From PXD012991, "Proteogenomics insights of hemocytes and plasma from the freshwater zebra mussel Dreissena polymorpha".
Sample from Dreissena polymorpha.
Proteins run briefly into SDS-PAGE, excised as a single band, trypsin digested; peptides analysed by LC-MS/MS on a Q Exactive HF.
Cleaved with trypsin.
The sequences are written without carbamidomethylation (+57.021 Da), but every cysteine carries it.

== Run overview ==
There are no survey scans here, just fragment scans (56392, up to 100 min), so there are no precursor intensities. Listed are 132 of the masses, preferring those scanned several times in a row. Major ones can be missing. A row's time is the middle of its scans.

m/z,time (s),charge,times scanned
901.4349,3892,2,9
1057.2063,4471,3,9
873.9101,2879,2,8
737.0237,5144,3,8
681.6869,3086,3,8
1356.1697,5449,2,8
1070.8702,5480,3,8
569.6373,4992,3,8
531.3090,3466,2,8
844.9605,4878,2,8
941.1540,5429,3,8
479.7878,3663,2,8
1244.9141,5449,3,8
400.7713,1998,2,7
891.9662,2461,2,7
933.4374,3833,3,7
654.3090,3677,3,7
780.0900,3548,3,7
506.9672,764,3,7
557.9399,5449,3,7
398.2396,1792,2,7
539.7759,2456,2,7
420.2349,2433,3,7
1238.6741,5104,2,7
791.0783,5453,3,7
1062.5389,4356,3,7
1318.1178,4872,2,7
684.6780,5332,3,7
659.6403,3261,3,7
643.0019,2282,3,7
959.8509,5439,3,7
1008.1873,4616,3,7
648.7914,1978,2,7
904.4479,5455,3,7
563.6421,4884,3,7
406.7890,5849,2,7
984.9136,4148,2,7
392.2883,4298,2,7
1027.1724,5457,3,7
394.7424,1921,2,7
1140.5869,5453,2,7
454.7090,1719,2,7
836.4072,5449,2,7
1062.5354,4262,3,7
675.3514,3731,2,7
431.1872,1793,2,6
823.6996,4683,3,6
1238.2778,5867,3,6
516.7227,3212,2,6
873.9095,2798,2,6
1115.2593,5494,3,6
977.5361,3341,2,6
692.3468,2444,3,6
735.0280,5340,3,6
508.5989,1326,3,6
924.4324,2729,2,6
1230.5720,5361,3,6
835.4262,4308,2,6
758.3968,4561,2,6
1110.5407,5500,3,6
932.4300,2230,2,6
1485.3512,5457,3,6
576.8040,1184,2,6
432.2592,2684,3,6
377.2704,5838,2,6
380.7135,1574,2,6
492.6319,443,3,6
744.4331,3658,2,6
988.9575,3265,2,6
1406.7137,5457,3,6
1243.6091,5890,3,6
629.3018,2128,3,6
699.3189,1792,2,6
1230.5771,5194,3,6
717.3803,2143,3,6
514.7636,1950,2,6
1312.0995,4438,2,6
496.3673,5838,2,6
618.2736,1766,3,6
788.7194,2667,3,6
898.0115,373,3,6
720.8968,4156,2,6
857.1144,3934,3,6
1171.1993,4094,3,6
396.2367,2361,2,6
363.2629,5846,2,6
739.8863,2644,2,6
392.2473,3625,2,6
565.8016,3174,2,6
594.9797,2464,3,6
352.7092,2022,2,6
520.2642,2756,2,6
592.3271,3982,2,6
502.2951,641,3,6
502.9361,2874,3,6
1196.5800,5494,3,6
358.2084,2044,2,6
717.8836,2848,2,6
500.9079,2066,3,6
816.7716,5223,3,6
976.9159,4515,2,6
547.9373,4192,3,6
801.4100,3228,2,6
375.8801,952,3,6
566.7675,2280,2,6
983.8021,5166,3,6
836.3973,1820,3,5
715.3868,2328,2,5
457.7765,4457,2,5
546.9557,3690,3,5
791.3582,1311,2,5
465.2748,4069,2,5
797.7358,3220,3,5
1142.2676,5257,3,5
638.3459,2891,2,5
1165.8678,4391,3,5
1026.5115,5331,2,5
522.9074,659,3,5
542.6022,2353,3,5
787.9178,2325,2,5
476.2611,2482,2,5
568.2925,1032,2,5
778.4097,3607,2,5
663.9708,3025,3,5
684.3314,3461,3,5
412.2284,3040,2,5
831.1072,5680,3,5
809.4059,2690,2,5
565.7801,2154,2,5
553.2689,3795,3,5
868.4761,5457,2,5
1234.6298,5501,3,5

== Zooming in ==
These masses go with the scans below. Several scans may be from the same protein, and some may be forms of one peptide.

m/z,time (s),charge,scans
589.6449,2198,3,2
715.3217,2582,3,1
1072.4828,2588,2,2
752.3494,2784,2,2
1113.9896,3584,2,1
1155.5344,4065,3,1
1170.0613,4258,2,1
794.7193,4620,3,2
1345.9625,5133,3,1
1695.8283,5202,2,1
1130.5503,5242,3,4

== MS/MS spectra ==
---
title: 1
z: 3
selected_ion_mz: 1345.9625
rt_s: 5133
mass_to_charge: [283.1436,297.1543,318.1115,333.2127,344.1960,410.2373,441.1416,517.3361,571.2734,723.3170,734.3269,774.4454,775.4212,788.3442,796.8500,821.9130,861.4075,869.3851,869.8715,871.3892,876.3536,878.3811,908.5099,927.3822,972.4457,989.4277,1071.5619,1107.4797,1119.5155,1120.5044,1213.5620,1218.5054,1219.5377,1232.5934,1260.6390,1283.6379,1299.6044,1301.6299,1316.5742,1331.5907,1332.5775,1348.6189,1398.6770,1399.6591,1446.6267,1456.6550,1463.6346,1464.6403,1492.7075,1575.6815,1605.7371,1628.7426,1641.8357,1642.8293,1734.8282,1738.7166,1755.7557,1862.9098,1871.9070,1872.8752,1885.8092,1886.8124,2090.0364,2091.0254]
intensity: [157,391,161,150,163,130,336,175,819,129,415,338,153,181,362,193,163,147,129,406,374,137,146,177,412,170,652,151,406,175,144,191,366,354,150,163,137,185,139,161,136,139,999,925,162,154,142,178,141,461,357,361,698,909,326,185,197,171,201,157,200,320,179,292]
Peak labels: y5 at 571.27; y6 at 734.33; y7 at 871.39; y8 at 972.45; y9 at 1119.52; y10 at 1232.59; y14 at 1641.84; y16 at 1871.91; b9 at 1107.48; b11 at 1348.62; b12 at 1463.63; b13^2 at 796.85; b14 at 1755.76; b14^2 at 878.38; b3-H2O at 283.14; b8-NH3 at 927.38; b10-NH3 at 1218.51; b11-NH3 at 1331.59; b12-NH3 at 1446.63; b12-H2O^2 at 723.32; b13-NH3 at 1575.68; b13-NH3^2 at 788.34; b14-NH3 at 1738.72; b14-H2O^2 at 869.39; b14-NH3^2 at 869.87; b15-NH3 at 1885.81; internal-PAQ at 297.15; b12+i at 1464.64; y14+i at 1642.83; b15-NH3+i at 1886.81
Sequence: QATTEEFHYQLDEYFFLTEPAQLIFTHYPDDPK via the M+2 peak - low, 50%; QATTEEFHYQLDEYFFLTEPAQ[+0.9840]LIFTHYPDDPK via the M+1 peak - low, 40%
From: Transglutaminase-like domain-containing protein (DPMN_165243, A0A9D4EVQ6)

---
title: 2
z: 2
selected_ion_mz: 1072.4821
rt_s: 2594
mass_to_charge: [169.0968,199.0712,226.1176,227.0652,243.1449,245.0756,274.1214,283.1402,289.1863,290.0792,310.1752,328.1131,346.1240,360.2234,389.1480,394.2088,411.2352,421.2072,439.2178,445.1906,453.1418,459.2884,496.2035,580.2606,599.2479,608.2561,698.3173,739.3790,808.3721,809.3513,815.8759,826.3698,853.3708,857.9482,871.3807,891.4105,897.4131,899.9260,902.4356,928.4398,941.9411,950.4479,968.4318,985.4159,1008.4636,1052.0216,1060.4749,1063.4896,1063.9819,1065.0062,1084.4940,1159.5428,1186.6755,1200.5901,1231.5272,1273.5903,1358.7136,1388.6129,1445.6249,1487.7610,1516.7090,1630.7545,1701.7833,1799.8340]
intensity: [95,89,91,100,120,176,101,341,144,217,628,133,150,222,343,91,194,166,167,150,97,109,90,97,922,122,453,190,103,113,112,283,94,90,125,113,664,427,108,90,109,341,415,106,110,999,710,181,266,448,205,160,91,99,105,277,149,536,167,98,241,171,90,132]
Peak labels: y2 at 310.18; y3 at 439.22; y4 at 599.25; y5 at 698.32; y6 at 826.37; y7 at 897.41; y8 at 1060.47; y9 at 1159.54; y10 at 1273.59; y11 at 1388.61; y12 at 1516.71; y13 at 1630.75; y13^2 at 815.88; y14 at 1701.78; y15^2 at 899.93; y16^2 at 950.45; b2 at 245.08; b3 at 346.12; b8 at 871.38; b9 at 985.42; b10 at 1084.49; b15^2 at 853.37; y3-H2O at 421.21; y6-H2O at 808.37; y6-NH3 at 809.35; y15-NH3^2 at 891.41; y16-NH3^2 at 941.94; b2-H2O at 227.07; b3-H2O at 328.11; b5-H2O at 496.20; prec-H2O^2 at 1063.49; internal-PA at 169.10; internal-NK at 243.14; internal-PAN at 283.14; internal-CE at 290.08; internal-VCE at 389.15; internal-PANK at 411.24; internal-CEY at 453.14; prec-H2O^2+i at 1063.98
Sequence: EDTPANKDNVYAQVCEYK - high, 99%
From: Transglutaminase-like domain-containing protein (DPMN_165243, A0A9D4EVQ6)

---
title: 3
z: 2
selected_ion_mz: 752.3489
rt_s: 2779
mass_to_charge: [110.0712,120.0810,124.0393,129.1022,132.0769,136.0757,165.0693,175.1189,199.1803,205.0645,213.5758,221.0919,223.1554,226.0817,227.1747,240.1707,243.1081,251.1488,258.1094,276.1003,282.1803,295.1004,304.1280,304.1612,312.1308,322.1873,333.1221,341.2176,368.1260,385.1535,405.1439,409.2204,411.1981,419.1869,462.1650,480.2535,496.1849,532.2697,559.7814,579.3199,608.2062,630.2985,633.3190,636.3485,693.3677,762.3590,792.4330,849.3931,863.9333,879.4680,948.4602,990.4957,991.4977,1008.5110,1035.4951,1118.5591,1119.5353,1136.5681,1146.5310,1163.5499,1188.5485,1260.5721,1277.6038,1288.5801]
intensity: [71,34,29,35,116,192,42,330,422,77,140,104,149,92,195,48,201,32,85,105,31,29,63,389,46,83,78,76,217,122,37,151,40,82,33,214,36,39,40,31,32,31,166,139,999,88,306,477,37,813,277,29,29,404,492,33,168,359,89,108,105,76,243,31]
Peak labels: y1 at 175.12; y2 at 322.19; y3 at 409.22; y4 at 480.25; y5 at 579.32; y6 at 636.35; y7 at 693.37; y8 at 792.43; y9 at 879.47; y10 at 1008.51; y11 at 1136.57; b2 at 221.09; b3 at 368.13; b4 at 496.18; y10-H2O at 990.50; y11-H2O at 1118.56; y11-NH3 at 1119.54; y11-H2O^2 at 559.78; b3-CH4SO at 304.13; b5-NH3 at 608.21; internal-GM[+15.9949] at 205.06; internal-QE at 258.11; internal-M[+15.9949]Q at 276.10; internal-GM[+15.9949]Q at 333.12; internal-M[+15.9949]QE at 405.14; internal-GM[+15.9949]QE at 462.17; immonium F at 120.08; immonium Y at 136.08; y10-H2O+i at 991.50
Sequence: YGM[+15.9949]QESVGGVASFR - high, 99%
From: Transglutaminase-like domain-containing protein (DPMN_165243, A0A9D4EVQ6)

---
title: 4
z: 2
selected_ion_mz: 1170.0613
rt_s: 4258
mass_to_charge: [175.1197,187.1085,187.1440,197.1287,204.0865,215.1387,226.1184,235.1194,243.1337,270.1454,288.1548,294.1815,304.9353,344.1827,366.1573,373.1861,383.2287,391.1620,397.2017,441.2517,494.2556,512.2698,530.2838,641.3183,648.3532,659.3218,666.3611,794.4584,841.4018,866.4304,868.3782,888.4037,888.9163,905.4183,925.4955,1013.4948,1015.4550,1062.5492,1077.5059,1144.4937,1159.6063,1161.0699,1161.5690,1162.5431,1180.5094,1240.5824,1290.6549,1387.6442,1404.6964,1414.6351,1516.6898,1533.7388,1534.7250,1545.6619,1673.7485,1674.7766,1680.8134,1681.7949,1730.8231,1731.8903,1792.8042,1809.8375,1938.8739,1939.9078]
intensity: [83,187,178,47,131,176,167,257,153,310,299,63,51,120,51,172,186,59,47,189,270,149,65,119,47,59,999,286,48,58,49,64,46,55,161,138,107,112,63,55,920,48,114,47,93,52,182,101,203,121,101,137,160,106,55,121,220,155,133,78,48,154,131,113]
Peak labels: y2 at 294.18; y3 at 441.25; y5 at 666.36; y6 at 794.46; y7 at 925.50; y8 at 1062.55; y9 at 1159.61; y10 at 1290.65; y11 at 1404.70; y12 at 1533.74; y13 at 1680.81; y14 at 1809.84; y14^2 at 905.42; y15 at 1938.87; b2 at 187.11; b3 at 288.15; b5 at 530.28; b6 at 659.32; b10 at 1180.51; b12 at 1414.64; b13 at 1545.66; b14 at 1673.75; y11-NH3 at 1387.64; y12-NH3 at 1516.69; y14-NH3 at 1792.80; b3-H2O at 270.15; b4-H2O at 383.23; b5-H2O at 512.27; b6-H2O at 641.32; prec-H2O^2 at 1161.07; prec-NH3^2 at 1161.57; internal-TL-CO at 187.14; internal-TL-H2O at 197.13; internal-TL at 215.14; internal-PQ at 226.12; internal-PH at 235.12; internal-LE at 243.13; internal-TLE at 344.18; internal-MPH at 366.16; internal-PQF at 373.19; internal-FEN at 391.16; internal-HMK at 397.20; internal-PHMK at 494.26
Sequence: SVTLEEFENMPHMKPQFFK - high, 99%
From: Transglutaminase-like domain-containing protein (DPMN_165243, A0A9D4EVQ6)

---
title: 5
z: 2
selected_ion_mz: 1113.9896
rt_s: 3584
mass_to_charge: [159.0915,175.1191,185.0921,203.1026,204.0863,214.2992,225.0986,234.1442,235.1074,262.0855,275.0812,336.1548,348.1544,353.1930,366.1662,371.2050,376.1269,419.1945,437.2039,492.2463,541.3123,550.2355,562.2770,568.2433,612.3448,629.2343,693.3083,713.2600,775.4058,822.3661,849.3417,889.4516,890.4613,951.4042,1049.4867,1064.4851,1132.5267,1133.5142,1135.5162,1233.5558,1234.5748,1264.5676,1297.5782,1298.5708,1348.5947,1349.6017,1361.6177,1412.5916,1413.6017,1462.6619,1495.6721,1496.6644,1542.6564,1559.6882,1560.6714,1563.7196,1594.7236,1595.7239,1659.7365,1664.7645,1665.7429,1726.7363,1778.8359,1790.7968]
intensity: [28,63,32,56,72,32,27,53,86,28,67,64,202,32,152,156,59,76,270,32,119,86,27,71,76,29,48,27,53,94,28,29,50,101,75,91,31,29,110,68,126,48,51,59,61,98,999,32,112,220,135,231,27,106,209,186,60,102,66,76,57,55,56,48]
Peak labels: y2 at 234.14; y3 at 371.21; y5 at 541.31; y6 at 612.34; y7 at 775.41; y8 at 889.45; y9 at 1049.49; y11 at 1297.58; y12 at 1412.59; y13 at 1559.69; b2 at 203.10; b3 at 366.17; b4 at 437.20; b5 at 568.24; y3-H2O at 353.19; y10-CH4SO at 1132.53; y12-CH4SO at 1348.59; y13-CH4SO at 1495.67; y13-NH3 at 1542.66; y14-CH4SO at 1594.72; b2-H2O at 185.09; b3-H2O at 348.15; b4-H2O at 419.19; b5-H2O at 550.24; internal-TYA at 336.15; y8+i at 890.46; y11+i at 1298.57; y12-CH4SO+i at 1349.60; y12+i at 1413.60; y13-CH4SO+i at 1496.66; y14-CH4SO+i at 1595.72
Sequence: TTYAMVFDTM[+15.9949]CNYAGLHSK via the M+1 peak - high, 99%
From: Transglutaminase-like domain-containing protein (DPMN_165243, A0A9D4EVQ6)

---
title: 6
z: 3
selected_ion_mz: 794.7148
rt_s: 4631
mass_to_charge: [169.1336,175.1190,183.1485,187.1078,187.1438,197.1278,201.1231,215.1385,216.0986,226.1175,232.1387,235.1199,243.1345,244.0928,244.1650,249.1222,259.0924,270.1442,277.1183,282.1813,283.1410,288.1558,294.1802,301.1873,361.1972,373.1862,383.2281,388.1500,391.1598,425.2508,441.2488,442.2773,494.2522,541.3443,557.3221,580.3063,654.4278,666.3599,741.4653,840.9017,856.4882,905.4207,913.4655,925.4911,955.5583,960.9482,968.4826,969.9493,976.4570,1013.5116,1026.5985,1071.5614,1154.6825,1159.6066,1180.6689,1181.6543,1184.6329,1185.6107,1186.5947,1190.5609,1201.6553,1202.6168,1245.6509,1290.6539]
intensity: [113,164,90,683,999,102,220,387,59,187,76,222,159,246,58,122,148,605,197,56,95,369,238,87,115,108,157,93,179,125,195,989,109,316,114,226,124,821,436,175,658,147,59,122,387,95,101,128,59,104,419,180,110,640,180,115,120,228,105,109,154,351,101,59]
Peak labels: none
Sequence: unknown

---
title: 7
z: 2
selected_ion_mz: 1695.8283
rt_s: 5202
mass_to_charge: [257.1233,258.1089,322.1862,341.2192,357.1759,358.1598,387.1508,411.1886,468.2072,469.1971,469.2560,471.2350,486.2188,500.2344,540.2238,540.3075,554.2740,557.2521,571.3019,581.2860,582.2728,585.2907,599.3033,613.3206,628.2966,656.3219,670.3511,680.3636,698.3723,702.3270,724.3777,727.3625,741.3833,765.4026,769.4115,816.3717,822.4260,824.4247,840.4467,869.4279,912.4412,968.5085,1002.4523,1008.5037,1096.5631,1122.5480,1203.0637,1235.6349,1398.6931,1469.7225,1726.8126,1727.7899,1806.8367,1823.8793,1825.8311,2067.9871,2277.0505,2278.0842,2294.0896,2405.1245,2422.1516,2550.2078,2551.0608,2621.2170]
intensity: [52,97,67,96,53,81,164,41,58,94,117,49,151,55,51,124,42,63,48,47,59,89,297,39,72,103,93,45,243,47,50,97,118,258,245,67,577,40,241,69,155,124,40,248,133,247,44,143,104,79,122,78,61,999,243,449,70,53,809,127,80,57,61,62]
Peak labels: y2 at 322.19; y3 at 469.26; y7 at 765.40; y8 at 822.43; y9 at 1008.50; y10 at 1122.55; y11 at 1235.63; y12 at 1398.69; y13 at 1469.72; y15 at 1726.81; y16 at 1823.88; y16^2 at 912.44; y18 at 2067.99; y20 at 2294.09; y21 at 2422.15; y22 at 2550.21; y23 at 2621.22; b3 at 341.22; b5 at 599.30; b6 at 698.37; b7 at 769.41; b8 at 840.45; b9 at 968.51; b10 at 1096.56; y16-NH3 at 1806.84; y20-NH3 at 2277.05; y21-NH3 at 2405.12; y21-NH3^2 at 1203.06; b5-H2O at 581.29; b5-NH3 at 582.27; b6-H2O at 680.36; internal-QQ at 257.12; internal-QE at 258.11; internal-VQE at 357.18; internal-EEV at 358.16; internal-QEE at 387.15; internal-LNWG at 471.24; internal-VQEE at 486.22; internal-PPCAYL at 702.33
Sequence: IVQEEVAAQQPEPFPPCAYLNWGPGAAFFR via the M+1 peak - high, 99%
From: Transglutaminase-like domain-containing protein (DPMN_165243, A0A9D4EVQ6)

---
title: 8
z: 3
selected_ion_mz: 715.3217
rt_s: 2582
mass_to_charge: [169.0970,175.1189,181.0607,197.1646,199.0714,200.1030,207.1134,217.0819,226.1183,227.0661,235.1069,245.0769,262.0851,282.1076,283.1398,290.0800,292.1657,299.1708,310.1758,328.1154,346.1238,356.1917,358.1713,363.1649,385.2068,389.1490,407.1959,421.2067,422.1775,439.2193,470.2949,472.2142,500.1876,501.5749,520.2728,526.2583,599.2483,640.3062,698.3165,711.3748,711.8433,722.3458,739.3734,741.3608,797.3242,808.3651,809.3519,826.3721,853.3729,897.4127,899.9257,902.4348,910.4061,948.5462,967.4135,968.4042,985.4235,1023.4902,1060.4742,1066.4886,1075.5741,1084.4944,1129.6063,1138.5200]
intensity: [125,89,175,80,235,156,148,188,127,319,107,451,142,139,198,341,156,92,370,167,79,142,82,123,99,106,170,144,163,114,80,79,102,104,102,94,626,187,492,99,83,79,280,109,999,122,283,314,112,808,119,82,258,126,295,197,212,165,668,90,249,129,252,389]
The same neutral mass as scan 2, in a different charge state and at about the same time. Shared peaks include that scan's y2, y3, y4, y5, y6, y7, y8 and y15^2.
Peak labels: y2 at 310.18; y3 at 439.22; y4 at 599.25; y5 at 698.32; y6 at 826.37; y7 at 897.41; y8 at 1060.47; y15^2 at 899.93; b2 at 245.08; b3 at 346.12; b9 at 985.42; b10 at 1084.49; b15^2 at 853.37; y2-H2O at 292.17; y3-H2O at 421.21; y6-H2O at 808.37; y6-NH3 at 809.35; b2-H2O at 227.07; b3-H2O at 328.12; b9-H2O at 967.41; b9-NH3 at 968.40; b10-H2O at 1066.49; a2 at 217.08; internal-PA at 169.10; internal-AQ at 200.10; internal-YA-CO at 207.11; internal-YA at 235.11; internal-CE-CO at 262.09; internal-PAN at 283.14; internal-CE at 290.08; internal-AQV at 299.17; internal-NKD at 358.17; internal-YAQ at 363.16; internal-VCE at 389.15; internal-NKDN at 472.21; internal-PANKD at 526.26; internal-PANKDN at 640.31
Sequence: EDTPANKDNVYAQVCEYK - high, 99%
From: Transglutaminase-like domain-containing protein (DPMN_165243, A0A9D4EVQ6)

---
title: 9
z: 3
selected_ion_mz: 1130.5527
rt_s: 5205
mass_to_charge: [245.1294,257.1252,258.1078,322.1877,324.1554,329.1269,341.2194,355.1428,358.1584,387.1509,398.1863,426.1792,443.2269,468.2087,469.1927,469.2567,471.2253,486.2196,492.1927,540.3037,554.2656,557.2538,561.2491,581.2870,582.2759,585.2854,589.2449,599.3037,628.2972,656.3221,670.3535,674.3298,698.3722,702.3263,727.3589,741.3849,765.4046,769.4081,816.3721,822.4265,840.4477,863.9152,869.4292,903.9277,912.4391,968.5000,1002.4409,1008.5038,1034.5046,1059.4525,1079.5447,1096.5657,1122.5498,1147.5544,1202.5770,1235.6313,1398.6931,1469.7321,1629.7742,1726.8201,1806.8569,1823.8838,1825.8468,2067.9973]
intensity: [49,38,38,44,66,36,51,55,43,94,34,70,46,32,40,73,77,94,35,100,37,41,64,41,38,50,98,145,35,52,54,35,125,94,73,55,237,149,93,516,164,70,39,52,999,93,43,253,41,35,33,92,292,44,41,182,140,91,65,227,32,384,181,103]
Peak labels: y2 at 322.19; y3 at 469.26; y7 at 765.40; y8 at 822.43; y9 at 1008.50; y10 at 1122.55; y11 at 1235.63; y12 at 1398.69; y13 at 1469.73; y14 at 1629.77; y15 at 1726.82; y15^2 at 863.92; y16 at 1823.88; y16^2 at 912.44; y18 at 2068.00; y18^2 at 1034.50; y20^2 at 1147.55; b3 at 341.22; b5 at 599.30; b6 at 698.37; b7 at 769.41; b8 at 840.45; b9 at 968.50; b10 at 1096.57; y16-NH3 at 1806.86; y16-NH3^2 at 903.93; y21-H2O^2 at 1202.58; b5-H2O at 581.29; b5-NH3 at 582.28; b10-NH3 at 1079.54; internal-PF at 245.13; internal-QQ at 257.13; internal-QE at 258.11; internal-PEP at 324.16; internal-PCA at 329.13; internal-PPC at 355.14; internal-EEV at 358.16; internal-QEE at 387.15; internal-PPCA at 426.18; internal-PEPF at 471.23; internal-VQEE at 486.22; internal-PCAY at 492.19; internal-PPCAY at 589.24; internal-PPCAYL at 702.33
Sequence: IVQEEVAAQQPEPFPPCAYLNWGPGAAFFR - high, 99%
From: Transglutaminase-like domain-containing protein (DPMN_165243, A0A9D4EVQ6)

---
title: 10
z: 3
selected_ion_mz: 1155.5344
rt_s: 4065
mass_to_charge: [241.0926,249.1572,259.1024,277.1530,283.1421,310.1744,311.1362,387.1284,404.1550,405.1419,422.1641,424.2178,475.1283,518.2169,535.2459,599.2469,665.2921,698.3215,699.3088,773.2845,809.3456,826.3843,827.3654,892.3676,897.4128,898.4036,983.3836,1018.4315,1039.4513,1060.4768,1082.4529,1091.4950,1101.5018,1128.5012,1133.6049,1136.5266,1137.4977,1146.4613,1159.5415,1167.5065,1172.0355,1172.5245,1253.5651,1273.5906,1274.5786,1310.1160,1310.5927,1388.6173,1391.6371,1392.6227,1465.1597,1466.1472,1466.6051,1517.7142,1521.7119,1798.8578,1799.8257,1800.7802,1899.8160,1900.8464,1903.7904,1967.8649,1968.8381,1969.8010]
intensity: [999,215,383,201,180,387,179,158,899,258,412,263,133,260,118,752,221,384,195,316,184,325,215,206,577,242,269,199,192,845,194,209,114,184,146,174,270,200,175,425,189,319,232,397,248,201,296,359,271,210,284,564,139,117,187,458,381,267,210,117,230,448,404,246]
Peak labels: y2 at 310.17; y4 at 599.25; y5 at 698.32; y6 at 826.38; y7 at 897.41; y8 at 1060.48; y9 at 1159.54; y10 at 1273.59; y11 at 1388.62; y15 at 1798.86; y19^2 at 1136.53; y20^2 at 1172.04; y21^2 at 1253.57; y22^2 at 1310.12; y23^2 at 1391.64; y25^2 at 1521.71; b3 at 259.10; b4 at 422.16; b5 at 535.25; y6-NH3 at 809.35; b3-H2O at 241.09; b4-H2O at 404.16; b4-NH3 at 405.14; b5-NH3 at 518.22; b6-NH3 at 665.29; b7-H2O at 827.37; internal-YI-CO at 249.16; internal-YI at 277.15; internal-FY-CO at 283.14; internal-FY at 311.14
Sequence: NGSYIFYIYAKEDTPANKDNVYAQVCEYK via the M+1 peak - fairly high, 90%
From: Transglutaminase-like domain-containing protein (DPMN_165243, A0A9D4EVQ6)

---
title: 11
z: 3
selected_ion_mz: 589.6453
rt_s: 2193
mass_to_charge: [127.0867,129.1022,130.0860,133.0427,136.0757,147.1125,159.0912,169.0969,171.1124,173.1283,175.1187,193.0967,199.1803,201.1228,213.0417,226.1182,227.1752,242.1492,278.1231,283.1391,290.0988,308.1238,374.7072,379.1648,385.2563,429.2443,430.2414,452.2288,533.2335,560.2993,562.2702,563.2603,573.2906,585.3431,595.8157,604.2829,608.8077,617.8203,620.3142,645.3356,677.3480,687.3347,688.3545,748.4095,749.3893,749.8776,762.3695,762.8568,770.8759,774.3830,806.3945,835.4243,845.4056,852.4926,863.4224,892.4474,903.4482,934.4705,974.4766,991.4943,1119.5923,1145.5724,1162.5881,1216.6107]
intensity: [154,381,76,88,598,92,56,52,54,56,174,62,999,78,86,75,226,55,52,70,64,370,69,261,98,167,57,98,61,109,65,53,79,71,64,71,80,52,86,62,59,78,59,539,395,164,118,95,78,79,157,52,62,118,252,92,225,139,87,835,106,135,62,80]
Peak labels: none
Sequence: unassigned

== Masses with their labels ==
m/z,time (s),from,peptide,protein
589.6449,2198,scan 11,unknown,-
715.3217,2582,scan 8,EDTPANKDNVYAQVCEYK,Transglutaminase-like domain-containing protein (A0A9D4EVQ6)
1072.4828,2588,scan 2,EDTPANKDNVYAQVCEYK,Transglutaminase-like domain-containing protein (A0A9D4EVQ6)
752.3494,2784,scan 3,YGM[+15.9949]QESVGGVASFR,Transglutaminase-like domain-containing protein (A0A9D4EVQ6)
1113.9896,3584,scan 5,TTYAMVFDTM[+15.9949]CNYAGLHSK via the M+1 peak,Transglutaminase-like domain-containing protein (A0A9D4EVQ6)
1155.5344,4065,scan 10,NGSYIFYIYAKEDTPANKDNVYAQVCEYK via the M+1 peak,Transglutaminase-like domain-containing protein (A0A9D4EVQ6)
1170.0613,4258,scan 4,SVTLEEFENMPHMKPQFFK,Transglutaminase-like domain-containing protein (A0A9D4EVQ6)
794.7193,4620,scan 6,unknown,-
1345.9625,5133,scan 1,QATTEEFHYQLDEYFFLTEPAQLIFTHYPDDPK via the M+2 peak (uncertain),Transglutaminase-like domain-containing protein (A0A9D4EVQ6)
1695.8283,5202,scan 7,IVQEEVAAQQPEPFPPCAYLNWGPGAAFFR via the M+1 peak,Transglutaminase-like domain-containing protein (A0A9D4EVQ6)
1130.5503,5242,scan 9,IVQEEVAAQQPEPFPPCAYLNWGPGAAFFR,Transglutaminase-like domain-containing protein (A0A9D4EVQ6)

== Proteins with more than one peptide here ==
- Scans 1, 2, 3, 4, 5, 7, 8, 9 and 10: 7 peptides of Transglutaminase-like domain-containing protein (DPMN_165243, A0A9D4EVQ6). These scans cover residues 719-737, 788-820, 827-845, 900-913 and 919-977 of its 1299 residues.